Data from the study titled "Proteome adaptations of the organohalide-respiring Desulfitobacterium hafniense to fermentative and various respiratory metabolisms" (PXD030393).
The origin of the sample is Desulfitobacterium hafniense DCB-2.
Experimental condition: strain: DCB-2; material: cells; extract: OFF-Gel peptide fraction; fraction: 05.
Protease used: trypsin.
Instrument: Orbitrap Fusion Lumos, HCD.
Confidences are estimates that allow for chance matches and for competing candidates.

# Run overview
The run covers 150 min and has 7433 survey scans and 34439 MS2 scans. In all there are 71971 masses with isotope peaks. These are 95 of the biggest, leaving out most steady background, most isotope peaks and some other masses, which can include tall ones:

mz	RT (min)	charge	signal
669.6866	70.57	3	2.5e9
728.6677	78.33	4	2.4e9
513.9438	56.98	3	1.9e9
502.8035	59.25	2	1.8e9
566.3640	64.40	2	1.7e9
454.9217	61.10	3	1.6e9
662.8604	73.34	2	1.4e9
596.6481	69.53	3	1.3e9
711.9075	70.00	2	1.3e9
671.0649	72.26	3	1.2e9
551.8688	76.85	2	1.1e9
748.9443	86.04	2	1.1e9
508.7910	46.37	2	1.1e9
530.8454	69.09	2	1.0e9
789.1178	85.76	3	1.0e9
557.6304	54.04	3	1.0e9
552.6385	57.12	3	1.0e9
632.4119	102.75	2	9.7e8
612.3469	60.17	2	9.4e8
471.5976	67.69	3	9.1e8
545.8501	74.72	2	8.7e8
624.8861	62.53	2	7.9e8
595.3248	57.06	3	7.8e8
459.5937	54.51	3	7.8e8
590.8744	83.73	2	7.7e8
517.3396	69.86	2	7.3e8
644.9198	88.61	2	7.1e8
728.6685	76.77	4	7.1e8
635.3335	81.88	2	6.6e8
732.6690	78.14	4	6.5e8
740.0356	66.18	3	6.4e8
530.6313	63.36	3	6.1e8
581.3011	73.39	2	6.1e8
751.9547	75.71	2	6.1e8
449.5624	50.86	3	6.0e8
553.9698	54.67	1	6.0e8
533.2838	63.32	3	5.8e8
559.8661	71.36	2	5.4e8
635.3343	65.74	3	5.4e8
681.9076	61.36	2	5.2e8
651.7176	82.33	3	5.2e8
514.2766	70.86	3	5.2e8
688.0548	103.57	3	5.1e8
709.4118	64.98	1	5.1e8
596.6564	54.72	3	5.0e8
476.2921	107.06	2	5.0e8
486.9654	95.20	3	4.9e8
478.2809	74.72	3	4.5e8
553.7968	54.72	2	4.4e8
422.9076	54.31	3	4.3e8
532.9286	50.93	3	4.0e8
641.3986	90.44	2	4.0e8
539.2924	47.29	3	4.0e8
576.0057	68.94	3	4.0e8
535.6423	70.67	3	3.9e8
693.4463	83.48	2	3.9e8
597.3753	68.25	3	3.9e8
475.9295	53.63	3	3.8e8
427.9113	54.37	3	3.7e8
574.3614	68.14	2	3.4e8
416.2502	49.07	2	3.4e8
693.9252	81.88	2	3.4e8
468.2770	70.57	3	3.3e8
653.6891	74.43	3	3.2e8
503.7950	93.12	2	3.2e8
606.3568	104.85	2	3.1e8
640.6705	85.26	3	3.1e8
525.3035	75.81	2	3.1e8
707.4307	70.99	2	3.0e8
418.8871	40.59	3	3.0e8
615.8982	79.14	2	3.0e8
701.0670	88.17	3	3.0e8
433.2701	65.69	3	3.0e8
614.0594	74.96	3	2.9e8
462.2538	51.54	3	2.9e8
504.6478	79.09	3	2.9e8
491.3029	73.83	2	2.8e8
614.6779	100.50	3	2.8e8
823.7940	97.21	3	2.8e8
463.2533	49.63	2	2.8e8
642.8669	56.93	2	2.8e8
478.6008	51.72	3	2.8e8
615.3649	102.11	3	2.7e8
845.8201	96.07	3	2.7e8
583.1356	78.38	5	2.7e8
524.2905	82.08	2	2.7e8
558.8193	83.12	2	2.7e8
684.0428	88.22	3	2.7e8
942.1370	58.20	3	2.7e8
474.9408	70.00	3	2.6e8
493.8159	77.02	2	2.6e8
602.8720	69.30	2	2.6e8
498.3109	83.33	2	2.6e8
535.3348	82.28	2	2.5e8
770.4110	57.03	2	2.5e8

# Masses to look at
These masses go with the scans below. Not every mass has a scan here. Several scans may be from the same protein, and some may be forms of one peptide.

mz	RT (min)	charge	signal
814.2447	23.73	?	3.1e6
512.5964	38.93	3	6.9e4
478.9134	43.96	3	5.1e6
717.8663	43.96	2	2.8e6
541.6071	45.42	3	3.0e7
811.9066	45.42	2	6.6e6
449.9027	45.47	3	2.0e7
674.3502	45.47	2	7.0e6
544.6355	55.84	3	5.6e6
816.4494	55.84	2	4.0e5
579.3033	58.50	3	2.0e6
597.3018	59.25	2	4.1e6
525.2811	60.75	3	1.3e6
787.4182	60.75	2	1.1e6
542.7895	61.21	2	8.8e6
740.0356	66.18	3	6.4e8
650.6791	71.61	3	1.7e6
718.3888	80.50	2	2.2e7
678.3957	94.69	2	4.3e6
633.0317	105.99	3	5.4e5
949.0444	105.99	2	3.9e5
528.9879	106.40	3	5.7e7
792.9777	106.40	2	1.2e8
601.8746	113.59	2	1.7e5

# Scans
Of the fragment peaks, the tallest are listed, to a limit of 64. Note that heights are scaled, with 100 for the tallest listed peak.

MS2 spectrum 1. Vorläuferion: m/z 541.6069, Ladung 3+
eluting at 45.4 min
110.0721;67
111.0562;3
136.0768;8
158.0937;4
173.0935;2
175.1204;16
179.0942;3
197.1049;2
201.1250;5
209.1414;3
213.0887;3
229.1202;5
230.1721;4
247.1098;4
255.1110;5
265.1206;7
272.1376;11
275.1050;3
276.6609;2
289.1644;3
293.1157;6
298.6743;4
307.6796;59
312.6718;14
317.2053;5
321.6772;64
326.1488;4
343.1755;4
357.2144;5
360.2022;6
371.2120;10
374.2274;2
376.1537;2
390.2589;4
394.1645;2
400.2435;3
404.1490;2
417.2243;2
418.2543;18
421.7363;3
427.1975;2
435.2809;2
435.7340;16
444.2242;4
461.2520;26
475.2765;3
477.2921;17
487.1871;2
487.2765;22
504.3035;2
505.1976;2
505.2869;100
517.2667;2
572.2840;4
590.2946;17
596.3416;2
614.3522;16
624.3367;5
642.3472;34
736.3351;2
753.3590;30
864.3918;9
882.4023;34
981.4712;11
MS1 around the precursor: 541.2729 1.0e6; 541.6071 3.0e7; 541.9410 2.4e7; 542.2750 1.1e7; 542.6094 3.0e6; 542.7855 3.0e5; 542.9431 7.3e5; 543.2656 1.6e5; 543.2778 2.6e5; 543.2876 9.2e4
Fragment assignments: [(110.0721, "H immonium"), (136.0768, "Y immonium"), (158.0937, "y(1)-NH3+"), (173.0935, "int TA"), (175.1204, "y(1)+"), (201.1250, "int VE-CO"), (229.1202, "int VE"), (230.1721, "intact tag"), (265.1206, "int EY-CO"), (272.1376, "y(2)-NH3+"), (275.1050, "int EY-H2O"), (289.1644, "y(2)+"), (293.1157, "int EY"), (312.6718, "b(4)-H2O++"), (317.2053, "b(1)+"), (321.6772, "b(4)++"), (326.1488, "int TSH"), (343.1755, "y(3)-NH3+"), (360.2022, "y(3)+"), (371.2120, "b(5)++"), (376.1537, "int YET-H2O"), (390.2589, "a(2)+"), (394.1645, "int YET"), (400.2435, "b(2)-H2O+"), (418.2543, "b(2)+"), (435.7340, "b(6)++"), (444.2242, "y(4)-NH3+"), (461.2520, "y(4)+"), (477.2921, "a(3)+"), (487.2765, "b(3)-H2O+"), (505.2869, "b(3)+"), (517.2667, "b(7)++"), (572.2840, "y(5)-H2O+"), (590.2946, "y(5)+"), (614.3522, "a(4)+"), (624.3367, "b(4)-H2O+"), (642.3472, "b(4)+"), (736.3351, "y(6)-NH3+"), (753.3590, "y(6)+"), (864.3918, "y(7)-H2O+"), (882.4023, "y(7)+"), (981.4712, "y(8)+")]
Interpretation: [TMT6plex]-STSHVEYETANR
Confidence: 99%

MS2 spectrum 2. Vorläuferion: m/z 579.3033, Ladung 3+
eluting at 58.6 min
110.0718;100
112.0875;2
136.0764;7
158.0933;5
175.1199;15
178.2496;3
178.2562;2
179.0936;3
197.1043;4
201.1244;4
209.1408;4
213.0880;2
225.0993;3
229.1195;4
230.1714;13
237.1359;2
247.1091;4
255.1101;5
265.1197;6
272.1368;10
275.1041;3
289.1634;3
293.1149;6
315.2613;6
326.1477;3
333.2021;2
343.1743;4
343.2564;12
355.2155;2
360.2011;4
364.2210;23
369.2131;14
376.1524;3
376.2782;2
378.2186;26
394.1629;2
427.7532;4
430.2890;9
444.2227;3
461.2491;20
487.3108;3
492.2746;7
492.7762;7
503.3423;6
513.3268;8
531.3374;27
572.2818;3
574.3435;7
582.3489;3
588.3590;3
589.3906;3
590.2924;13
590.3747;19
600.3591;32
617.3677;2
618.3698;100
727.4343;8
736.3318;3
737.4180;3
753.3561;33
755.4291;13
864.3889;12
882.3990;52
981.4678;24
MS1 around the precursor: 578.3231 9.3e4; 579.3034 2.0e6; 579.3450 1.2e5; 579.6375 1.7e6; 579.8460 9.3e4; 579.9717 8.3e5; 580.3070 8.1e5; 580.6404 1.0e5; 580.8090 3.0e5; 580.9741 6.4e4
Compared with scan 1, the neutral mass is about 113.09 Da heavier. The peaks in common include that scan's y(1)+, y(2)+, y(3)+, y(4)+, y(5)+, y(6)+, y(7)+ and y(8)+. Shifted by that mass, divided by the ion's charge: that scan's b(1)+ to 430.2890 (b(2)+ here), b(2)+ to 531.3374 (b(3)+ here), b(3)+ to 618.3698 (b(4)+ here), b(4)+ to 755.4291 (b(5)+ here), b(4)++ to 378.2186 (b(5)++ here).
Fragment assignments: [(110.0718, "H immonium"), (112.0875, "R-NH3 immonium"), (136.0764, "Y immonium"), (158.0933, "y(1)-NH3+"), (175.1199, "y(1)+"), (197.1043, "int SH-CO"), (201.1244, "int VE-CO"), (209.1408, "int HV-CO"), (225.0993, "int SH"), (229.1195, "int VE"), (230.1714, "intact tag"), (237.1359, "int HV"), (265.1197, "int EY-CO"), (272.1368, "y(2)-NH3+"), (275.1041, "int EY-H2O"), (289.1634, "y(2)+"), (293.1149, "int EY"), (315.2613, "a(1)+"), (326.1477, "int TSH"), (343.1743, "y(3)-NH3+"), (343.2564, "b(1)+"), (360.2011, "y(3)+"), (369.2131, "b(5)-H2O++"), (376.1524, "int YET-H2O"), (378.2186, "b(5)++"), (394.1629, "int YET"), (427.7532, "b(6)++"), (430.2890, "b(2)+"), (444.2227, "y(4)-NH3+"), (461.2491, "y(4)+"), (492.2746, "b(7)++"), (492.7762, "b(7)++ isotope"), (503.3423, "a(3)+"), (513.3268, "b(3)-H2O+"), (531.3374, "b(3)+"), (572.2818, "y(5)-H2O+"), (590.2924, "y(5)+"), (590.3747, "a(4)+"), (600.3591, "b(4)-H2O+"), (618.3698, "b(4)+"), (727.4343, "a(5)+"), (736.3318, "y(6)-NH3+"), (737.4180, "b(5)-H2O+"), (753.3561, "y(6)+"), (755.4291, "b(5)+"), (864.3889, "y(7)-H2O+"), (882.3990, "y(7)+"), (981.4678, "y(8)+")]
Interpretation: [TMT6plex]-ISTSHVEYETANR
Confidence: 99%

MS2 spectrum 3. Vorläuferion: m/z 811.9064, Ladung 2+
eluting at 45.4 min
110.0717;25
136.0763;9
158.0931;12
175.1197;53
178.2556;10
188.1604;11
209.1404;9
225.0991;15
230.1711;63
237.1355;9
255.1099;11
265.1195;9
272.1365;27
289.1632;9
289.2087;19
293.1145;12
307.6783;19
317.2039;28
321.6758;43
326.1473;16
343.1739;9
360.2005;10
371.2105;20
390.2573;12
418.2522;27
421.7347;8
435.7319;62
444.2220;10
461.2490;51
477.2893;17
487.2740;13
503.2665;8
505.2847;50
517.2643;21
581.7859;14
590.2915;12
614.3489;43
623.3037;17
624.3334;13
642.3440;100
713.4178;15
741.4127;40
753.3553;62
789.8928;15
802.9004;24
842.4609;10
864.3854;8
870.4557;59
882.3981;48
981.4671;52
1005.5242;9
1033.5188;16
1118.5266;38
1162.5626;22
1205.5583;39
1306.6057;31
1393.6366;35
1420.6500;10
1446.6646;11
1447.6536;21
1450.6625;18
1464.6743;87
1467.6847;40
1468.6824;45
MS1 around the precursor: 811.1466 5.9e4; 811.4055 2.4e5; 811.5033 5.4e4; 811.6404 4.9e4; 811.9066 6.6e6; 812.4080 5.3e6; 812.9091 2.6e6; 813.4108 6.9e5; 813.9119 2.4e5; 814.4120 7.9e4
Same neutral mass as scan 1, in a different charge state and at about the same time. Shared peaks include that scan's y(1)+, y(2)+, y(3)+, y(4)+, y(5)+, y(6)+, y(7)+ and y(8)+.
Fragment assignments: [(110.0717, "H immonium"), (136.0763, "Y immonium"), (158.0931, "y(1)-NH3+"), (175.1197, "y(1)+"), (209.1404, "int HV-CO"), (225.0991, "int SH"), (230.1711, "intact tag"), (237.1355, "int HV"), (265.1195, "int EY-CO"), (272.1365, "y(2)-NH3+"), (289.1632, "y(2)+"), (289.2087, "a(1)+"), (293.1145, "int EY"), (317.2039, "b(1)+"), (326.1473, "int TSH"), (343.1739, "y(3)-NH3+"), (360.2005, "y(3)+"), (390.2573, "a(2)+"), (418.2522, "b(2)+"), (435.7319, "b(6)++"), (444.2220, "y(4)-NH3+"), (461.2490, "y(4)+"), (477.2893, "a(3)+"), (487.2740, "b(3)-H2O+"), (505.2847, "b(3)+"), (517.2643, "b(7)++"), (581.7859, "b(8)++"), (590.2915, "y(5)+"), (614.3489, "a(4)+"), (623.3037, "b(9)-H2O++"), (624.3334, "b(4)-H2O+"), (642.3440, "b(4)+"), (713.4178, "a(5)+"), (741.4127, "b(5)+"), (753.3553, "y(6)+"), (802.9004, "parent-H2O++"), (842.4609, "a(6)+"), (864.3854, "y(7)-H2O+"), (870.4557, "b(6)+"), (882.3981, "y(7)+"), (981.4671, "y(8)+"), (1005.5242, "a(7)+"), (1033.5188, "b(7)+"), (1118.5266, "y(9)+"), (1162.5626, "b(8)+"), (1205.5583, "y(10)+"), (1306.6057, "y(11)+")]
Interpretation: [TMT6plex]-STSHVEYETANR
Confidence: 99%

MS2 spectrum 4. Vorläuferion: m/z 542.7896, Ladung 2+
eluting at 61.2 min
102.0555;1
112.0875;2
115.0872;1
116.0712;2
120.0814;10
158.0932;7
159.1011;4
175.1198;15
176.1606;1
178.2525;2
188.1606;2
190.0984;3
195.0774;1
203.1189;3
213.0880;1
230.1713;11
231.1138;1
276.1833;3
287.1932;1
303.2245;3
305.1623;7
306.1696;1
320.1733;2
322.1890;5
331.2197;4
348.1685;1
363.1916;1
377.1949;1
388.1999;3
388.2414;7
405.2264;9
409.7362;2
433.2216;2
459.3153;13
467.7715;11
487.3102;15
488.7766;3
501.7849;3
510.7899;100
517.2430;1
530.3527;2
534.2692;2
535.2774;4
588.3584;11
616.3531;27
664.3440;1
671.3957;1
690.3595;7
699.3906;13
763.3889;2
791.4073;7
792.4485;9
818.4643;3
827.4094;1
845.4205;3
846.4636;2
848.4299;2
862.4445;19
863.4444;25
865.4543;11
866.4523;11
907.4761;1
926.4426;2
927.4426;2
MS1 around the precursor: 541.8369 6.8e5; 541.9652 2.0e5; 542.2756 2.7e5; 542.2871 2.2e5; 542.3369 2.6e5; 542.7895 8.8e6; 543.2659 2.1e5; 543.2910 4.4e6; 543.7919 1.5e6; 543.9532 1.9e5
Fragment assignments: [(102.0555, "E immonium"), (112.0875, "R-NH3 immonium"), (120.0814, "F immonium"), (158.0932, "y(1)-NH3+"), (175.1198, "y(1)+"), (230.1713, "intact tag"), (303.2245, "a(1)+"), (305.1623, "y(2)-NH3+"), (322.1890, "y(2)+"), (331.2197, "b(1)+"), (388.2414, "b(2)+"), (405.2264, "y(3)-CH4SO+"), (459.3153, "a(3)+"), (487.3102, "b(3)+"), (510.7899, "parent-CH4SO++"), (534.2692, "y(4)-CH4SO+"), (588.3584, "a(4)+"), (616.3531, "b(4)+"), (690.3595, "y(6)-CH4SO+"), (699.3906, "b(5)-CH4SO+"), (763.3889, "b(5)+"), (846.4636, "b(6)-CH4SO+")]
Interpretation: [TMT6plex]-TGVEM[Oxidation]FR
Confidence: 99%

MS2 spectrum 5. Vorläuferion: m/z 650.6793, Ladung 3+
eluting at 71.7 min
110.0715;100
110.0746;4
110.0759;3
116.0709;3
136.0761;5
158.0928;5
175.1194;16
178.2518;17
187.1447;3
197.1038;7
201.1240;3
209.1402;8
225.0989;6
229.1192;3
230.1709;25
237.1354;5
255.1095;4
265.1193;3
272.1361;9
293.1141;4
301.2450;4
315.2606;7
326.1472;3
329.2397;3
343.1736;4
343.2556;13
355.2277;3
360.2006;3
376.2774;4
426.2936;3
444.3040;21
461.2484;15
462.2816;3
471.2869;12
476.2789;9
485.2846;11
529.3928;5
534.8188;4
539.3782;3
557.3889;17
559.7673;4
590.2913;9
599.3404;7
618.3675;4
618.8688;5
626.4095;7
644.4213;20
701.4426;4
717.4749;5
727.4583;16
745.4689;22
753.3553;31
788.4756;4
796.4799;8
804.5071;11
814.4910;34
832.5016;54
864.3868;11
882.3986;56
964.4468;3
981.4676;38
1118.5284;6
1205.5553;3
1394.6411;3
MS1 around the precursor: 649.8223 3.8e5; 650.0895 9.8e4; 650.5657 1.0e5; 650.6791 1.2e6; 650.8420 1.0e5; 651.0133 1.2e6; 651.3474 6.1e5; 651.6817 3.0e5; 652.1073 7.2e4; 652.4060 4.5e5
Relative to scan 2, this peptide measures about 214.13 Da heavier. Recurring here: that scan's b(1)+, y(1)+, y(3)+, y(4)+, y(5)+, y(6)+, y(7)+ and y(8)+. Shifted by that mass, divided by the ion's charge: that scan's b(2)+ to 644.4213 (b(4)+ here), b(3)+ to 745.4689 (b(5)+ here), b(4)+ to 832.5016 (b(6)+ here), b(5)++ to 485.2846 (b(7)++ here), b(6)++ to 534.8188 (b(8)++ here).
Fragment assignments: [(110.0715, "H immonium"), (136.0761, "Y immonium"), (158.0928, "y(1)-NH3+"), (175.1194, "y(1)+"), (197.1038, "int SH-CO"), (201.1240, "int IS"), (209.1402, "int HV-CO"), (225.0989, "int SH"), (229.1192, "int VE"), (230.1709, "intact tag"), (237.1354, "int HV"), (265.1193, "int EY-CO"), (272.1361, "y(2)-NH3+"), (293.1141, "int EY"), (315.2606, "a(1)+"), (326.1472, "int TSH"), (343.1736, "y(3)-NH3+"), (343.2556, "b(1)+"), (360.2006, "y(3)+"), (426.2936, "b(2)-H2O+"), (444.3040, "b(2)+"), (461.2484, "y(4)+"), (476.2789, "b(7)-H2O++"), (485.2846, "b(7)++"), (529.3928, "a(3)+"), (534.8188, "b(8)++"), (539.3782, "b(3)-H2O+"), (557.3889, "b(3)+"), (559.7673, "y(9)++"), (590.2913, "y(5)+"), (599.3404, "b(9)++"), (626.4095, "b(4)-H2O+"), (644.4213, "b(4)+"), (717.4749, "a(5)+"), (727.4583, "b(5)-H2O+"), (745.4689, "b(5)+"), (753.3553, "y(6)+"), (804.5071, "a(6)+"), (814.4910, "b(6)-H2O+"), (832.5016, "b(6)+"), (864.3868, "y(7)-H2O+"), (882.3986, "y(7)+"), (964.4468, "y(8)-NH3+"), (981.4676, "y(8)+"), (1118.5284, "y(9)+"), (1205.5553, "y(10)+")]
Interpretation: [TMT6plex]-ITISTSHVEYETANR
Confidence: 99%

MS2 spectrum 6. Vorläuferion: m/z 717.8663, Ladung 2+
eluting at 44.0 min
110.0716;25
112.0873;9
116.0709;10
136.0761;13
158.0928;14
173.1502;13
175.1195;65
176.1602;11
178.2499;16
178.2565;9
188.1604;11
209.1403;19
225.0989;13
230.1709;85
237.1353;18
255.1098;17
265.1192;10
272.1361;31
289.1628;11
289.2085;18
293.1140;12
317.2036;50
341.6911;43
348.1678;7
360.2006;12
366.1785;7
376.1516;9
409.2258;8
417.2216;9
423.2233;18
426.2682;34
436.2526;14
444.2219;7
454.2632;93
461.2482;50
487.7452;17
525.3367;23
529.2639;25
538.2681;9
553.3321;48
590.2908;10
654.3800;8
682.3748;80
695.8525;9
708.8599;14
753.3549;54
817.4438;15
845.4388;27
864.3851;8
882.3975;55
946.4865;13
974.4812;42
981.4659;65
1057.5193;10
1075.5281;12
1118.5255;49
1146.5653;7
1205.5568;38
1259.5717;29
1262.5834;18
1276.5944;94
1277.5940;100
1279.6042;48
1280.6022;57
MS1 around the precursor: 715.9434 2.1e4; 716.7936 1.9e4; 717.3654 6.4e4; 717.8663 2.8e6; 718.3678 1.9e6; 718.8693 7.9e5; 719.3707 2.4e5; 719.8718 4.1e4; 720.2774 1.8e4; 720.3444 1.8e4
Relative to scan 3, this peptide measures about 188.08 Da lighter. Recurring here: that scan's y(2)+, y(3)+, y(4)+, y(5)+, y(6)+, y(7)+, y(8)+ and y(9)+. Shifted by that mass, divided by the ion's charge: that scan's b(4)+ to 454.2632 (b(2)+ here), b(5)+ to 553.3321 (b(3)+ here), b(6)+ to 682.3748 (b(4)+ here), b(7)+ to 845.4388 (b(5)+ here), b(7)++ to 423.2233 (b(5)++ here).
Fragment assignments: [(110.0716, "H immonium"), (112.0873, "R-NH3 immonium"), (136.0761, "Y immonium"), (158.0928, "y(1)-NH3+"), (175.1195, "y(1)+"), (209.1403, "int HV-CO"), (230.1709, "intact tag"), (237.1353, "int HV"), (265.1192, "int EY-CO"), (272.1361, "y(2)-NH3+"), (289.1628, "y(2)+"), (289.2085, "a(1)+"), (293.1140, "int EY"), (317.2036, "b(1)+"), (348.1678, "int HVE-H2O"), (360.2006, "y(3)+"), (366.1785, "int HVE"), (423.2233, "b(5)++"), (426.2682, "a(2)+"), (436.2526, "b(2)-H2O+"), (444.2219, "y(4)-NH3+"), (454.2632, "b(2)+"), (461.2482, "y(4)+"), (487.7452, "b(6)++"), (525.3367, "a(3)+"), (529.2639, "b(7)-H2O++"), (538.2681, "b(7)++"), (553.3321, "b(3)+"), (590.2908, "y(5)+"), (654.3800, "a(4)+"), (682.3748, "b(4)+"), (708.8599, "parent-H2O++"), (753.3549, "y(6)+"), (817.4438, "a(5)+"), (845.4388, "b(5)+"), (864.3851, "y(7)-H2O+"), (882.3975, "y(7)+"), (946.4865, "a(6)+"), (974.4812, "b(6)+"), (981.4659, "y(8)+"), (1057.5193, "b(7)-H2O+"), (1075.5281, "b(7)+"), (1118.5255, "y(9)+"), (1146.5653, "b(8)+")]
Interpretation: [TMT6plex]-SHVEYETANR
Confidence: 99%

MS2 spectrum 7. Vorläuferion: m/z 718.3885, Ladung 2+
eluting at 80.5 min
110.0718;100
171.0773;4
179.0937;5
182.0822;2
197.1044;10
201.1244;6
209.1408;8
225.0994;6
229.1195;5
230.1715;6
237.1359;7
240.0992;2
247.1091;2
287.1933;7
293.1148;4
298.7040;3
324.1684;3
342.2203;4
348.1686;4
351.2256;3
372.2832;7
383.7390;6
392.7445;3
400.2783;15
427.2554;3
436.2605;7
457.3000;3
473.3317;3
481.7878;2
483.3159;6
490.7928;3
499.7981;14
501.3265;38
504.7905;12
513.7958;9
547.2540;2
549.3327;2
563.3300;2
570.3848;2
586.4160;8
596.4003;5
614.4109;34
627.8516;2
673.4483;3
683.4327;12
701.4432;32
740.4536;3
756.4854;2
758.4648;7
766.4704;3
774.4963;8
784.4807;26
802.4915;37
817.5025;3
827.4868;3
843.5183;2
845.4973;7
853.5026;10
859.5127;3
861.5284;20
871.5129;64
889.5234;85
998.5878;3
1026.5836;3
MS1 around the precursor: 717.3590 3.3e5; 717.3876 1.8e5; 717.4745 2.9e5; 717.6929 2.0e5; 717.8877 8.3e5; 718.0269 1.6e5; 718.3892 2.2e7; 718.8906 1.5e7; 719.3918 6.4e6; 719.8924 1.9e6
Fragment assignments: [(110.0718, "H immonium"), (182.0822, "y(1)+"), (197.1044, "int SH-CO"), (201.1244, "int IS"), (209.1408, "int HV-CO"), (225.0994, "int SH"), (229.1195, "int VE"), (230.1715, "intact tag"), (237.1359, "int HV"), (287.1933, "b(1)+"), (293.1148, "y(2)-H2O+"), (324.1684, "int SHV"), (372.2832, "a(2)+"), (400.2783, "b(2)+"), (473.3317, "a(3)+"), (483.3159, "b(3)-H2O+"), (501.3265, "b(3)+"), (504.7905, "b(8)-H2O++"), (513.7958, "b(8)++"), (547.2540, "y(4)+"), (563.3300, "b(9)++"), (586.4160, "a(4)+"), (596.4003, "b(4)-H2O+"), (614.4109, "b(4)+"), (627.8516, "b(10)++"), (673.4483, "a(5)+"), (683.4327, "b(5)-H2O+"), (701.4432, "b(5)+"), (774.4963, "a(6)+"), (784.4807, "b(6)-H2O+"), (802.4915, "b(6)+"), (861.5284, "a(7)+"), (871.5129, "b(7)-H2O+"), (889.5234, "b(7)+"), (998.5878, "a(8)+"), (1026.5836, "b(8)+")]
Interpretation: [TMT6plex]-GITISTSHVEY
Confidence: 99%

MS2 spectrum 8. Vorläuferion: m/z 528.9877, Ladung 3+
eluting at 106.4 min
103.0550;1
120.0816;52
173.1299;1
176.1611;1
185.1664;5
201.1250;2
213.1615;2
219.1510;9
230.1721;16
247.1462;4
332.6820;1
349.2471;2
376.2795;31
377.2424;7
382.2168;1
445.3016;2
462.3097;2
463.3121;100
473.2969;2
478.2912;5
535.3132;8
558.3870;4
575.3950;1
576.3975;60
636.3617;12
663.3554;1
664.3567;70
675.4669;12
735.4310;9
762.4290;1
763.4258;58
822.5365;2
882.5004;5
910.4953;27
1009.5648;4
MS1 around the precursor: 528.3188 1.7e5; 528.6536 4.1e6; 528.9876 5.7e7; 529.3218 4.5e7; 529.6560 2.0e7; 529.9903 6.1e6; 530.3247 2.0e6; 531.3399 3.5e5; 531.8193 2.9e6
Fragment assignments: [(120.0816, "F immonium"), (173.1299, "int LS-CO"), (185.1664, "int VL-CO"), (201.1250, "int LS"), (213.1615, "int VL"), (219.1510, "int VF-CO"), (230.1721, "intact tag"), (247.1462, "int VF"), (349.2471, "a(1)+"), (376.2795, "y(1)+"), (377.2424, "b(1)+"), (445.3016, "y(2)-H2O+"), (463.3121, "y(2)+"), (478.2912, "b(2)+"), (535.3132, "b(3)+"), (558.3870, "y(3)-H2O+"), (576.3975, "y(3)+"), (636.3617, "a(4)+"), (664.3567, "b(4)+"), (675.4669, "y(4)+"), (735.4310, "a(5)+"), (763.4258, "b(5)+"), (822.5365, "y(5)+"), (882.5004, "a(6)+"), (910.4953, "b(6)+"), (1009.5648, "b(7)+")]
Interpretation: [TMT6plex]-FTGEVFVLSK[TMT6plex]
Confidence: 99%

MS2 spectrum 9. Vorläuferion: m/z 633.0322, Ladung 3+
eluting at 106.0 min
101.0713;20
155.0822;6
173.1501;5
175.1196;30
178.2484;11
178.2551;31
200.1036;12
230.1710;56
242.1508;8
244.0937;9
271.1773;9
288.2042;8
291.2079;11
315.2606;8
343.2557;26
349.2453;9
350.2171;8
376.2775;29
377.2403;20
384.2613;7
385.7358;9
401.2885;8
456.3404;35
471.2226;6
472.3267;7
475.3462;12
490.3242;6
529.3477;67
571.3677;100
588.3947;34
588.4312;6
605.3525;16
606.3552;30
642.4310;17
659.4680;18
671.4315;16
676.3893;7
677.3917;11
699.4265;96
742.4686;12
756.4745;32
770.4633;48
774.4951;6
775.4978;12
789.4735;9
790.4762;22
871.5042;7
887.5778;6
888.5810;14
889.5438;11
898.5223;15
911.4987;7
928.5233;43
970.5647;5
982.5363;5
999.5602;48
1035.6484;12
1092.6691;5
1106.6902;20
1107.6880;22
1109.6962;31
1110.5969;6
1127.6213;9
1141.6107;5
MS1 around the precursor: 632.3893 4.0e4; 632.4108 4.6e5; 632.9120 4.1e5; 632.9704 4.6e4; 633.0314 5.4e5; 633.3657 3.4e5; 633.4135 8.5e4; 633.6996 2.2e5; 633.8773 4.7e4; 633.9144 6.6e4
Fragment assignments: [(101.0713, "Q immonium"), (175.1196, "y(1)+"), (200.1036, "int QA"), (230.1710, "intact tag"), (242.1508, "int IGA"), (244.0937, "int DQ"), (271.1773, "y(2)-NH3+"), (288.2042, "y(2)+"), (315.2606, "a(1)+"), (343.2557, "b(1)+"), (384.2613, "y(3)-NH3+"), (401.2885, "y(3)+"), (456.3404, "b(2)+"), (472.3267, "y(4)+"), (529.3477, "y(5)+"), (571.3677, "b(3)+"), (642.4310, "y(6)+"), (671.4315, "a(4)+"), (699.4265, "b(4)+"), (742.4686, "a(5)+"), (756.4745, "y(7)+"), (770.4633, "b(5)+"), (871.5042, "y(8)+"), (898.5223, "b(6)+"), (911.4987, "y(9)-NH3+"), (928.5233, "y(9)+"), (982.5363, "y(10)-NH3+"), (999.5602, "y(10)+"), (1110.5969, "y(11)-NH3+"), (1127.6213, "y(11)+"), (1141.6107, "b(9)+")]
Interpretation: [TMT6plex]-LLDQAQAGDNIGALLR
Confidence: 99%

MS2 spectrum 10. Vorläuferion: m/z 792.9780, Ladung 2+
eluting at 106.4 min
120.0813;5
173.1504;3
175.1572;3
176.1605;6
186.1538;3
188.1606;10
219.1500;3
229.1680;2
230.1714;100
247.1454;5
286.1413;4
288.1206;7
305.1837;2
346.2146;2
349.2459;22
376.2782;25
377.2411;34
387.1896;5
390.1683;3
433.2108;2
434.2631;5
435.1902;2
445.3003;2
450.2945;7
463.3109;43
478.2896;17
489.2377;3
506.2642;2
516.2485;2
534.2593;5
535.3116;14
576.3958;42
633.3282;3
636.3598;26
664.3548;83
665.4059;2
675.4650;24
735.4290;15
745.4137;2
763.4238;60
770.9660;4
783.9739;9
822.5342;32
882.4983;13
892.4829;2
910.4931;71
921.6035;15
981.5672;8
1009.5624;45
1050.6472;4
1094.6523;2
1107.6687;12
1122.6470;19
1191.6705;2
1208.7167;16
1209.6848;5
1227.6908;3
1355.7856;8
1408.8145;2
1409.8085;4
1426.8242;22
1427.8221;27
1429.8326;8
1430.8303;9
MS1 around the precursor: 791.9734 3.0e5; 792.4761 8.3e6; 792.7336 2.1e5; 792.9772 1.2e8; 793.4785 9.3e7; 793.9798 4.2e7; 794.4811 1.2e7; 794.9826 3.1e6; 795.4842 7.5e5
The same neutral mass as scan 8, at another charge and at about the same time. The peaks in common include scan 8's b(5)+, b(6)+, b(7)+, y(1)+, y(2)+, y(3)+, y(4)+ and y(5)+.
Fragment assignments: [(120.0813, "F immonium"), (219.1500, "int VF-CO"), (230.1714, "intact tag"), (247.1454, "int VF"), (286.1413, "int GEV"), (288.1206, "int TGE"), (346.2146, "int VFV"), (349.2459, "a(1)+"), (376.2782, "y(1)+"), (377.2411, "b(1)+"), (387.1896, "int TGEV"), (433.2108, "int GEVF"), (445.3003, "y(2)-H2O+"), (450.2945, "a(2)+"), (463.3109, "y(2)+"), (478.2896, "b(2)+"), (535.3116, "b(3)+"), (576.3958, "y(3)+"), (636.3598, "a(4)+"), (664.3548, "b(4)+"), (675.4650, "y(4)+"), (735.4290, "a(5)+"), (745.4137, "b(5)-H2O+"), (763.4238, "b(5)+"), (783.9739, "parent-H2O++"), (822.5342, "y(5)+"), (882.4983, "a(6)+"), (892.4829, "b(6)-H2O+"), (910.4931, "b(6)+"), (921.6035, "y(6)+"), (981.5672, "a(7)+"), (1009.5624, "b(7)+"), (1050.6472, "y(7)+"), (1094.6523, "a(8)+"), (1107.6687, "y(8)+"), (1122.6470, "b(8)+"), (1191.6705, "b(9)-H2O+"), (1208.7167, "y(9)+"), (1209.6848, "b(9)+")]
Interpretation: [TMT6plex]-FTGEVFVLSK[TMT6plex]
Confidence: 99%

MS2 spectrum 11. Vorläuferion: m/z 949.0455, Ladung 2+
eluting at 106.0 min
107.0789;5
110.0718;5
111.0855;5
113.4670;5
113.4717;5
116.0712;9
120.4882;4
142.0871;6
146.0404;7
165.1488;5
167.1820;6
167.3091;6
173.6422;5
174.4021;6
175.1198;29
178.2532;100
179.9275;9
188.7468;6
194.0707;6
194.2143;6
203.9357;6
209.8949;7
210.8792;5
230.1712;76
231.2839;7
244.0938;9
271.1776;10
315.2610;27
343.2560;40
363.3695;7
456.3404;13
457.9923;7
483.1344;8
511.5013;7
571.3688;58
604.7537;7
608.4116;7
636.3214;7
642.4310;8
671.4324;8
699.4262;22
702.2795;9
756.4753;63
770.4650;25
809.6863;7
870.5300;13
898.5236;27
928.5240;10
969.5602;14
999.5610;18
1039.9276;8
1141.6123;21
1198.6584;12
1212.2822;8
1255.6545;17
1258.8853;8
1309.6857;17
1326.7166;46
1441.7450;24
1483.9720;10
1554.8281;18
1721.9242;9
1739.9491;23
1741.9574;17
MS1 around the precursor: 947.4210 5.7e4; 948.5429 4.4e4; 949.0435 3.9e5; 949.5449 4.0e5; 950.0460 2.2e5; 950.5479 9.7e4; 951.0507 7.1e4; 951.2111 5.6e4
Same neutral mass as scan 9, at another charge and at about the same time. Shared peaks include that scan's b(5)+, b(6)+, b(9)+, y(1)+, y(6)+, y(7)+, y(9)+ and y(10)+.
Fragment assignments: [(175.1198, "y(1)+"), (230.1712, "intact tag"), (244.0938, "int DQ"), (271.1776, "y(2)-NH3+"), (315.2610, "a(1)+"), (343.2560, "b(1)+"), (456.3404, "b(2)+"), (571.3688, "b(3)+"), (642.4310, "y(6)+"), (671.4324, "a(4)+"), (699.4262, "b(4)+"), (756.4753, "y(7)+"), (770.4650, "b(5)+"), (870.5300, "a(6)+"), (898.5236, "b(6)+"), (928.5240, "y(9)+"), (969.5602, "b(7)+"), (999.5610, "y(10)+"), (1141.6123, "b(9)+"), (1198.6584, "y(12)+"), (1255.6545, "b(10)+"), (1309.6857, "y(13)-NH3+"), (1326.7166, "y(13)+"), (1441.7450, "y(14)+"), (1554.8281, "y(15)+")]
Interpretation: [TMT6plex]-LLDQAQAGDNIGALLR
Confidence: 99%

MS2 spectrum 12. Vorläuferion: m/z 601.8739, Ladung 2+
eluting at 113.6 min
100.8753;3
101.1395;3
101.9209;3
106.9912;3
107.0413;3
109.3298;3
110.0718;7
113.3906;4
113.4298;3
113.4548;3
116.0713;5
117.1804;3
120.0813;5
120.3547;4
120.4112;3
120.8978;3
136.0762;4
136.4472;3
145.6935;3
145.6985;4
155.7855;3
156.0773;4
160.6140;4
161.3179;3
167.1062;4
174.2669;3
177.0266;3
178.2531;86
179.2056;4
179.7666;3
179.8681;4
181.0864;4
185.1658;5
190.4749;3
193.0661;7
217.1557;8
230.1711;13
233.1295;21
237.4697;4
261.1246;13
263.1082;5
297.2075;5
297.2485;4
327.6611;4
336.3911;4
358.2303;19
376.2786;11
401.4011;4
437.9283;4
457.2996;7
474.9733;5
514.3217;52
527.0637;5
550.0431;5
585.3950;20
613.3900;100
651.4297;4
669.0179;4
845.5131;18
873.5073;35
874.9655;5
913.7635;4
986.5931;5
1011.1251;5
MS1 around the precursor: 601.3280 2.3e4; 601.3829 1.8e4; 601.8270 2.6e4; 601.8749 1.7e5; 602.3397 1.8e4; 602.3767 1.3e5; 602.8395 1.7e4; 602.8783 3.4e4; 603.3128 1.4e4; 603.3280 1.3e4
Fragment assignments: [(136.0762, "Y immonium"), (217.1557, "y(2)+"), (230.1711, "intact tag"), (233.1295, "int PY-CO"), (261.1246, "int PY"), (358.2303, "b(1)+"), (457.2996, "b(2)+"), (514.3217, "b(3)+"), (585.3950, "a(4)+"), (613.3900, "b(4)+"), (845.5131, "y(8)+"), (873.5073, "b(6)+"), (986.5931, "b(7)+")]
Interpretation: [TMT6plex]-QVGVPYIVV
Confidence: 95%

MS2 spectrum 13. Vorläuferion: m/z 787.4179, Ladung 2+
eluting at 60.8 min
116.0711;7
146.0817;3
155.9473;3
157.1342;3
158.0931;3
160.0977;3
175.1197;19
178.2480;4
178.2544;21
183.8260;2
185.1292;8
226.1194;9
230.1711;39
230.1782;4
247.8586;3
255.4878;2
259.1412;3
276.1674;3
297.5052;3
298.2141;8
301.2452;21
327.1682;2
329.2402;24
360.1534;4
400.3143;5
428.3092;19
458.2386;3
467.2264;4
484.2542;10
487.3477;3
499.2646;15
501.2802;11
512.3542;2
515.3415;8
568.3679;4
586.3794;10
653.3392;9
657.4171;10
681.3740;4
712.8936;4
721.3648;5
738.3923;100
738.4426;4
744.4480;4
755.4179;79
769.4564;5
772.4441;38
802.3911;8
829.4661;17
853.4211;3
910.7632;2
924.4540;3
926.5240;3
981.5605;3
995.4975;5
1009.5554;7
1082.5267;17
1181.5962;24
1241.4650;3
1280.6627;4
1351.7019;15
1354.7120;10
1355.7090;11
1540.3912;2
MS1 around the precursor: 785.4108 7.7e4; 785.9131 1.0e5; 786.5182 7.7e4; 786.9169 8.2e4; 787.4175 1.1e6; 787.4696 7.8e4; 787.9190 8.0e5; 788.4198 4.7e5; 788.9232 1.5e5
Fragment assignments: [(158.0931, "y(1)-NH3+"), (175.1197, "y(1)+"), (230.1711, "intact tag"), (259.1412, "y(2)-NH3+"), (276.1674, "y(2)+"), (301.2452, "a(1)+"), (327.1682, "int PQT"), (329.2402, "b(1)+"), (400.3143, "a(2)+"), (428.3092, "b(2)+"), (484.2542, "y(4)-NH3+"), (487.3477, "a(3)+"), (501.2802, "y(4)+"), (515.3415, "b(3)+"), (568.3679, "b(4)-H2O+"), (586.3794, "b(4)+"), (657.4171, "b(5)+"), (681.3740, "y(6)-CH4SO+"), (738.3923, "y(7)-CH4SO+"), (744.4480, "a(6)+"), (755.4179, "parent-CH4SO++"), (772.4441, "b(6)+"), (802.3911, "y(7)+"), (829.4661, "b(7)+"), (853.4211, "y(8)-CH4SO+"), (924.4540, "y(9)-CH4SO+"), (926.5240, "b(8)+"), (995.4975, "y(10)-CH4SO+"), (1009.5554, "b(9)-CH4SO+"), (1082.5267, "y(11)-CH4SO+"), (1181.5962, "y(12)-CH4SO+"), (1280.6627, "b(11)-H2O+")]
Interpretation: [TMT6plex]-VVSAADGPM[Oxidation]PQTR
Confidence: 98%

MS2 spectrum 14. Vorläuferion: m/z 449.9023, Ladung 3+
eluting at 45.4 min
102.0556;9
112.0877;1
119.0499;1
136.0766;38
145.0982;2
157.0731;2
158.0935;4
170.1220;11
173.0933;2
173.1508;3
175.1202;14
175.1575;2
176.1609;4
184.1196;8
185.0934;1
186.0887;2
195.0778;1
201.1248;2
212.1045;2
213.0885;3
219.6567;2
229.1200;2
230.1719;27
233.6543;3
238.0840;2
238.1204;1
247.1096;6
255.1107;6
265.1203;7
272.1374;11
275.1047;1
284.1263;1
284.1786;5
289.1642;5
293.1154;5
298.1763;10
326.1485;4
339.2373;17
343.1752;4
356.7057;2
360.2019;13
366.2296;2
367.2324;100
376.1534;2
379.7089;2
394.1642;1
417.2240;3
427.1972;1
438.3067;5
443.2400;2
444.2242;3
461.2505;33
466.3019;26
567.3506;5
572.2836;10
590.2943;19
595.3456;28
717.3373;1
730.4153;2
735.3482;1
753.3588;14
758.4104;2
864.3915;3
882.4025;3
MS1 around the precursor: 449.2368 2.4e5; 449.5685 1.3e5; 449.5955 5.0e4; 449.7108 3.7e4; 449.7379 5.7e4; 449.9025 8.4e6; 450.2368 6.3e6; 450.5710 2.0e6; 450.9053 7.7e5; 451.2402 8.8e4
Against scan 6, the neutral mass is about 87.03 Da lighter. Shared peaks include that scan's y(1)+, y(2)+, y(3)+, y(4)+, y(5)+, y(6)+ and y(7)+. Moved by the same mass, divided by the ion's charge: that scan's b(2)+ to 367.2324 (b(1)+ here), b(3)+ to 466.3019 (b(2)+ here), b(4)+ to 595.3456 (b(3)+ here), b(5)+ to 758.4104 (b(4)+ here), b(5)++ to 379.7089 (b(4)++ here).
Fragment assignments: [(102.0556, "E immonium"), (112.0877, "R-NH3 immonium"), (136.0766, "Y immonium"), (145.0982, "int TA-CO"), (158.0935, "y(1)-NH3+"), (173.0933, "int TA"), (175.1202, "y(1)+"), (184.1196, "b(1)++"), (186.0887, "int AN"), (201.1248, "int VE-CO"), (229.1200, "int VE"), (230.1719, "intact tag"), (233.6543, "b(2)++"), (265.1203, "int EY-CO"), (272.1374, "y(2)-NH3+"), (275.1047, "int EY-H2O"), (289.1642, "y(2)+"), (293.1154, "int EY"), (298.1763, "b(3)++"), (339.2373, "a(1)+"), (343.1752, "y(3)-NH3+"), (360.2019, "y(3)+"), (367.2324, "b(1)+"), (376.1534, "int YET-H2O"), (379.7089, "b(4)++"), (394.1642, "int YET"), (438.3067, "a(2)+"), (443.2400, "y(4)-H2O+"), (461.2505, "y(4)+"), (466.3019, "b(2)+"), (567.3506, "a(3)+"), (572.2836, "y(5)-H2O+"), (590.2943, "y(5)+"), (595.3456, "b(3)+"), (730.4153, "a(4)+"), (735.3482, "y(6)-H2O+"), (753.3588, "y(6)+"), (758.4104, "b(4)+"), (864.3915, "y(7)-H2O+"), (882.4025, "y(7)+")]
Interpretation: [TMT6plex]-HVEYETANR
Confidence: 99%

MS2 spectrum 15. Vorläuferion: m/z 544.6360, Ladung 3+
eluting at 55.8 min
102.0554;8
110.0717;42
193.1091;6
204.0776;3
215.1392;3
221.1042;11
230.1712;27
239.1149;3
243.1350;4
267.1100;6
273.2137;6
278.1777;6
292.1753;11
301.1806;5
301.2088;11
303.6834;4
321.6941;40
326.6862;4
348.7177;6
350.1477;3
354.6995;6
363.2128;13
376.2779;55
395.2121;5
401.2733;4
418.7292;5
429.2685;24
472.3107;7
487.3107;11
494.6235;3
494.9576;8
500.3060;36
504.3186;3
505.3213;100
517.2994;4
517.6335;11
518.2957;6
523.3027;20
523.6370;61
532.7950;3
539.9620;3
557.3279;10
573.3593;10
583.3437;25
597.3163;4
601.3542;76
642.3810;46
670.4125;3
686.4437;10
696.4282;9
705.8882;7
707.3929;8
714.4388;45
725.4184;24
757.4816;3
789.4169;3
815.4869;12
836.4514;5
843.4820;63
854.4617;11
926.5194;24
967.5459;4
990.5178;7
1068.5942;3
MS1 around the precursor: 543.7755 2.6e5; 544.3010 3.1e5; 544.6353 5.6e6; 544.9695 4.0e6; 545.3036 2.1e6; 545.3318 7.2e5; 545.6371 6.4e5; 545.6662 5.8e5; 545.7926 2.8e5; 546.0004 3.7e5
Fragment assignments: [(102.0554, "E immonium"), (110.0717, "H immonium"), (215.1392, "int TL"), (230.1712, "intact tag"), (239.1149, "int HE-CO"), (243.1350, "int LE"), (267.1100, "int HE"), (273.2137, "a(1)+"), (301.2088, "b(1)+"), (321.6941, "y(3)++"), (363.2128, "y(4)-CH4SO++"), (376.2779, "y(1)+"), (395.2121, "y(4)++"), (401.2733, "a(2)+"), (429.2685, "b(2)+"), (472.3107, "a(3)+"), (487.3107, "y(2)-H2O+"), (500.3060, "b(3)+"), (505.3213, "y(2)+"), (523.3027, "parent-CH4SO+++"), (573.3593, "a(4)+"), (583.3437, "b(4)-H2O+"), (601.3542, "b(4)+"), (642.3810, "y(3)+"), (686.4437, "a(5)+"), (696.4282, "b(5)-H2O+"), (714.4388, "b(5)+"), (725.4184, "y(4)-CH4SO+"), (789.4169, "y(4)+"), (815.4869, "a(6)+"), (843.4820, "b(6)+"), (854.4617, "y(5)-CH4SO+"), (926.5194, "b(7)-CH4SO+"), (967.5459, "y(6)-CH4SO+"), (990.5178, "b(7)+"), (1068.5942, "y(7)-CH4SO+")]
Interpretation: [TMT6plex]-AQATLEM[Oxidation]HEK[TMT6plex]
Confidence: 99%

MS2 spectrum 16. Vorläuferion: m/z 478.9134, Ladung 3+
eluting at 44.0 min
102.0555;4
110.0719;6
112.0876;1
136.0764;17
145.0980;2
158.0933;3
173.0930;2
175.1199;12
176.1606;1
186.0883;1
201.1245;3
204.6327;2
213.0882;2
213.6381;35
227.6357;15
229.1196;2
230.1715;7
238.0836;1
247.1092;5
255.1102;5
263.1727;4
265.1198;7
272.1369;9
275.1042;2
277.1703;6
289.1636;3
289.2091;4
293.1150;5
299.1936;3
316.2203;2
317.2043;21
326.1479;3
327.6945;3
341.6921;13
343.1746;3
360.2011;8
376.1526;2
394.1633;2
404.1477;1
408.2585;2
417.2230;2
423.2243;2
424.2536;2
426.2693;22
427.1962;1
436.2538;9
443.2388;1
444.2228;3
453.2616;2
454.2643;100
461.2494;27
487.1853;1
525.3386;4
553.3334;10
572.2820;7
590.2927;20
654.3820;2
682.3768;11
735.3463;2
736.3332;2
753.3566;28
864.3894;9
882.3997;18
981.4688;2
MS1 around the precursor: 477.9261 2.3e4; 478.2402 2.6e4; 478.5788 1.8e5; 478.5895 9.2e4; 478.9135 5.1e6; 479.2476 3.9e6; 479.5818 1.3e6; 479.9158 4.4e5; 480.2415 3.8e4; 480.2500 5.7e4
The same neutral mass as scan 6, at another charge and at about the same time. Recurring here: that scan's y(1)+, y(2)+, y(3)+, y(4)+, y(5)+, y(6)+, y(7)+ and y(8)+.
Fragment assignments: [(102.0555, "E immonium"), (110.0719, "H immonium"), (112.0876, "R-NH3 immonium"), (136.0764, "Y immonium"), (145.0980, "int TA-CO"), (158.0933, "y(1)-NH3+"), (173.0930, "int TA"), (175.1199, "y(1)+"), (186.0883, "int AN"), (201.1245, "int VE-CO"), (227.6357, "b(2)++"), (229.1196, "int VE"), (230.1715, "intact tag"), (265.1198, "int EY-CO"), (272.1369, "y(2)-NH3+"), (275.1042, "int EY-H2O"), (277.1703, "b(3)++"), (289.1636, "y(2)+"), (289.2091, "a(1)+"), (293.1150, "int EY"), (317.2043, "b(1)+"), (341.6921, "b(4)++"), (343.1746, "y(3)-NH3+"), (360.2011, "y(3)+"), (376.1526, "int YET-H2O"), (394.1633, "int YET"), (423.2243, "b(5)++"), (426.2693, "a(2)+"), (436.2538, "b(2)-H2O+"), (443.2388, "y(4)-H2O+"), (444.2228, "y(4)-NH3+"), (454.2643, "b(2)+"), (461.2494, "y(4)+"), (525.3386, "a(3)+"), (553.3334, "b(3)+"), (572.2820, "y(5)-H2O+"), (590.2927, "y(5)+"), (654.3820, "a(4)+"), (682.3768, "b(4)+"), (735.3463, "y(6)-H2O+"), (736.3332, "y(6)-NH3+"), (753.3566, "y(6)+"), (864.3894, "y(7)-H2O+"), (882.3997, "y(7)+"), (981.4688, "y(8)+")]
Interpretation: [TMT6plex]-SHVEYETANR
Confidence: 99%

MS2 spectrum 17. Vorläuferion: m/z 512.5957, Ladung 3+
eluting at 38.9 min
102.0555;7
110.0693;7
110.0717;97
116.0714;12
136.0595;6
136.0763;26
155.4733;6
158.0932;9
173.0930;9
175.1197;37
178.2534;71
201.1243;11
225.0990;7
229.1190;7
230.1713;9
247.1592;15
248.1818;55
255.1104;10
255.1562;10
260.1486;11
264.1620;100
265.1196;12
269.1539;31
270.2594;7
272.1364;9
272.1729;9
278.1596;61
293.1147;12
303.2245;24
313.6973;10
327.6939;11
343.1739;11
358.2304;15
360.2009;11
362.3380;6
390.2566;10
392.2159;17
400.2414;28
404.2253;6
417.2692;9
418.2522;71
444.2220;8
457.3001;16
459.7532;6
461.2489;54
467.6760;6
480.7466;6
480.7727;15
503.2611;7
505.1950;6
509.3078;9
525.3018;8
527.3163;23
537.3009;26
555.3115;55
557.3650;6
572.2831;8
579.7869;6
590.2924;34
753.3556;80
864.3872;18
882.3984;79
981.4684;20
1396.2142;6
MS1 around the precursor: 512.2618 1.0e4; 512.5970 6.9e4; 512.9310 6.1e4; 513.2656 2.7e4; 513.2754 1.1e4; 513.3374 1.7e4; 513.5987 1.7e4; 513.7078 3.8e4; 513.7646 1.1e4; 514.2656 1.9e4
Relative to scan 3, this peptide measures about 87.03 Da lighter. Recurring here: scan 3's y(1)+, y(3)+, y(4)+, y(5)+, y(6)+, y(7)+ and y(8)+. Moved by the same mass, divided by the ion's charge: scan 3's b(3)+ to 418.2522 (b(2)+ here), b(4)+ to 555.3115 (b(3)+ here), b(6)++ to 392.2159 (b(5)++ here).
Fragment assignments: [(102.0555, "E immonium"), (110.0717, "H immonium"), (136.0763, "Y immonium"), (158.0932, "y(1)-NH3+"), (173.0930, "int TA"), (175.1197, "y(1)+"), (201.1243, "int VE-CO"), (225.0990, "int SH"), (229.1190, "int VE"), (230.1713, "intact tag"), (265.1196, "int EY-CO"), (269.1539, "b(3)-H2O++"), (272.1364, "y(2)-NH3+"), (278.1596, "b(3)++"), (293.1147, "int EY"), (303.2245, "a(1)+"), (327.6939, "b(4)++"), (343.1739, "y(3)-NH3+"), (360.2009, "y(3)+"), (390.2566, "a(2)+"), (392.2159, "b(5)++"), (400.2414, "b(2)-H2O+"), (418.2522, "b(2)+"), (444.2220, "y(4)-NH3+"), (461.2489, "y(4)+"), (527.3163, "a(3)+"), (537.3009, "b(3)-H2O+"), (555.3115, "b(3)+"), (572.2831, "y(5)-H2O+"), (579.7869, "b(8)-H2O++"), (590.2924, "y(5)+"), (753.3556, "y(6)+"), (864.3872, "y(7)-H2O+"), (882.3984, "y(7)+"), (981.4684, "y(8)+")]
Interpretation: [TMT6plex]-TSHVEYETANR
Confidence: 99%

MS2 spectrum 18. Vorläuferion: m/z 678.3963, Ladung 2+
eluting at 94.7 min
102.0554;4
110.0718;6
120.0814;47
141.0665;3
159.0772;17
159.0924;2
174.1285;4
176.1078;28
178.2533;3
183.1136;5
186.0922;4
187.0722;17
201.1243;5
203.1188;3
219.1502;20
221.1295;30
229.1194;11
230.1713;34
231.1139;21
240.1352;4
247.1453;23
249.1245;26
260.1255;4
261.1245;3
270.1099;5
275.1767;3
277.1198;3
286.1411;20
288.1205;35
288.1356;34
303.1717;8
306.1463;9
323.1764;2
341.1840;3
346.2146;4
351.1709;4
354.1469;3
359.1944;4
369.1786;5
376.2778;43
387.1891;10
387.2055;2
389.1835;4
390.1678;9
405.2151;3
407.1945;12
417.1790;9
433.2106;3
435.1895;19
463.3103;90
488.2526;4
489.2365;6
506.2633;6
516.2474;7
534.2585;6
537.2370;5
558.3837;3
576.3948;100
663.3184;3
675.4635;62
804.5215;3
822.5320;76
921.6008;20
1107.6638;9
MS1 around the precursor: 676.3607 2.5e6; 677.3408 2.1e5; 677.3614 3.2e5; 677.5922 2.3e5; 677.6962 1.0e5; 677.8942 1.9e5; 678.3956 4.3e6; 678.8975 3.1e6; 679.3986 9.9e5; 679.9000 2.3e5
Compared with scan 8, the neutral mass is about 229.16 Da lighter. Recurring here: that scan's y(1)+, y(2)+, y(3)+, y(4)+ and y(5)+. Shifted by that mass: that scan's b(2)+ to 249.1245, b(3)+ to 306.1463, b(4)+ to 435.1895, b(5)+ to 534.2585.
Fragment assignments: [(102.0554, "E immonium"), (120.0814, "F immonium"), (141.0665, "int TG-H2O"), (159.0772, "int TG"), (183.1136, "int LS-H2O"), (187.0722, "int GE"), (201.1243, "int LS"), (219.1502, "int VF-CO"), (221.1295, "a(2)+"), (229.1194, "int EV"), (230.1713, "intact tag"), (231.1139, "b(2)-H2O+"), (247.1453, "int VF"), (249.1245, "b(2)+"), (270.1099, "int TGE-H2O"), (286.1411, "int GEV"), (288.1205, "int TGE"), (288.1356, "b(3)-H2O+"), (306.1463, "b(3)+"), (346.2146, "int VFV"), (376.2778, "y(1)+"), (387.1891, "int TGEV"), (407.1945, "a(4)+"), (417.1790, "b(4)-H2O+"), (433.2106, "int GEVF"), (435.1895, "b(4)+"), (463.3103, "y(2)+"), (506.2633, "a(5)+"), (516.2474, "b(5)-H2O+"), (534.2585, "b(5)+"), (558.3837, "y(3)-H2O+"), (576.3948, "y(3)+"), (663.3184, "b(6)-H2O+"), (675.4635, "y(4)+"), (804.5215, "y(5)-H2O+"), (822.5320, "y(5)+"), (921.6008, "y(6)+"), (1107.6638, "y(8)+")]
Interpretation: FTGEVFVLSK[TMT6plex]
Confidence: 99%

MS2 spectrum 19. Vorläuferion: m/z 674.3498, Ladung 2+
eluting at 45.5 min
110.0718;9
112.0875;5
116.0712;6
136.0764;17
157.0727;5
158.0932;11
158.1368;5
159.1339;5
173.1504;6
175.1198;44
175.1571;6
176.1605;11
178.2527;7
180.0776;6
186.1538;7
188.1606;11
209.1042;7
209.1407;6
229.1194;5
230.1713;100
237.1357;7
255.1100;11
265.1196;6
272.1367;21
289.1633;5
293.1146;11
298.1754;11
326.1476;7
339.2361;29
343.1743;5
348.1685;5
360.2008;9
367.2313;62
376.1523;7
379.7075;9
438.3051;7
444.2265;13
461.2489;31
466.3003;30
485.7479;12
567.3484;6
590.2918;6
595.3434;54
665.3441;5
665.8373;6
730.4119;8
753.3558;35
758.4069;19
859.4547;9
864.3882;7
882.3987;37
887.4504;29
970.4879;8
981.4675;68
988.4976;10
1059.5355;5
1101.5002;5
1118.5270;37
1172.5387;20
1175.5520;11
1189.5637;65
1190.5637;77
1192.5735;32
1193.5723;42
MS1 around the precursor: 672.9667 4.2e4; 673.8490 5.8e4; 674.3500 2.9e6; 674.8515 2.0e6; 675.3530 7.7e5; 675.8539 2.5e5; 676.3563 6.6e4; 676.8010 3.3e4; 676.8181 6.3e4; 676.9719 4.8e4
The same neutral mass as scan 14, at another charge and at about the same time. Recurring here: scan 14's b(4)++, y(1)+, y(2)+, y(3)+, y(4)+, y(5)+, y(6)+ and y(7)+.
Fragment assignments: [(110.0718, "H immonium"), (112.0875, "R-NH3 immonium"), (136.0764, "Y immonium"), (158.0932, "y(1)-NH3+"), (175.1198, "y(1)+"), (229.1194, "int VE"), (230.1713, "intact tag"), (265.1196, "int EY-CO"), (272.1367, "y(2)-NH3+"), (289.1633, "y(2)+"), (293.1146, "int EY"), (339.2361, "a(1)+"), (343.1743, "y(3)-NH3+"), (360.2008, "y(3)+"), (367.2313, "b(1)+"), (379.7075, "b(4)++"), (438.3051, "a(2)+"), (444.2265, "b(5)++"), (461.2489, "y(4)+"), (466.3003, "b(2)+"), (485.7479, "b(6)-H2O++"), (567.3484, "a(3)+"), (590.2918, "y(5)+"), (595.3434, "b(3)+"), (665.3441, "parent-H2O++"), (665.8373, "parent-NH3++"), (730.4119, "a(4)+"), (753.3558, "y(6)+"), (758.4069, "b(4)+"), (859.4547, "a(5)+"), (864.3882, "y(7)-H2O+"), (882.3987, "y(7)+"), (887.4504, "b(5)+"), (970.4879, "b(6)-H2O+"), (981.4675, "y(8)+"), (988.4976, "b(6)+"), (1059.5355, "b(7)+")]
Interpretation: [TMT6plex]-HVEYETANR
Confidence: 99%

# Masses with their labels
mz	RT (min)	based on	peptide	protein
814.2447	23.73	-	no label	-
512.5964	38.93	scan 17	[TMT6plex]-TSHVEYETANR	tuf
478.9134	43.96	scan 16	[TMT6plex]-SHVEYETANR	tuf
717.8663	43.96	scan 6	[TMT6plex]-SHVEYETANR	tuf
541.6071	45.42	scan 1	[TMT6plex]-STSHVEYETANR	tuf
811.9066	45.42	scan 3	[TMT6plex]-STSHVEYETANR	tuf
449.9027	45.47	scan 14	[TMT6plex]-HVEYETANR	tuf
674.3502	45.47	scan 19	[TMT6plex]-HVEYETANR	tuf
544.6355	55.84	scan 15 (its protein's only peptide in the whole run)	[TMT6plex]-AQATLEM[Oxidation]HEK[TMT6plex]	Circadian input-output histidine kinase CikA (B8G222) (rests on one peptide)
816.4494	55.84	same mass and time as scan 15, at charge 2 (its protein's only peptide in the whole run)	[TMT6plex]-AQATLEM[Oxidation]HEK[TMT6plex]	Circadian input-output histidine kinase CikA (B8G222) (rests on one peptide)
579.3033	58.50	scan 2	[TMT6plex]-ISTSHVEYETANR	tuf
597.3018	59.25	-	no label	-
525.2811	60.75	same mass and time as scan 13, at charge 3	[TMT6plex]-VVSAADGPM[Oxidation]PQTR	tuf
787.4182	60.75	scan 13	[TMT6plex]-VVSAADGPM[Oxidation]PQTR	tuf
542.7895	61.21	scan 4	[TMT6plex]-TGVEM[Oxidation]FR	tuf
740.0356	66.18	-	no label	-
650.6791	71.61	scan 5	[TMT6plex]-ITISTSHVEYETANR	tuf
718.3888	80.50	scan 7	[TMT6plex]-GITISTSHVEY	tuf
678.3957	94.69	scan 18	FTGEVFVLSK[TMT6plex]	tuf
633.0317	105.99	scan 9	[TMT6plex]-LLDQAQAGDNIGALLR	tuf
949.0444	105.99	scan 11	[TMT6plex]-LLDQAQAGDNIGALLR	tuf
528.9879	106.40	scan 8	[TMT6plex]-FTGEVFVLSK[TMT6plex]	tuf
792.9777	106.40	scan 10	[TMT6plex]-FTGEVFVLSK[TMT6plex]	tuf
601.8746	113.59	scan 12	[TMT6plex]-QVGVPYIVV	tuf

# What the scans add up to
- Scans 1, 2, 3, 4, 5, 6, 7, 8, 9, 10, 11, 12, 13, 14, 16, 17, 18 and 19: 12 peptides of Elongation factor Tu (tuf, B8G1W4). These scans cover residues 60-75, 105-117, 125-133, 263-269, 271-286 and 311-320 of its 400 residues.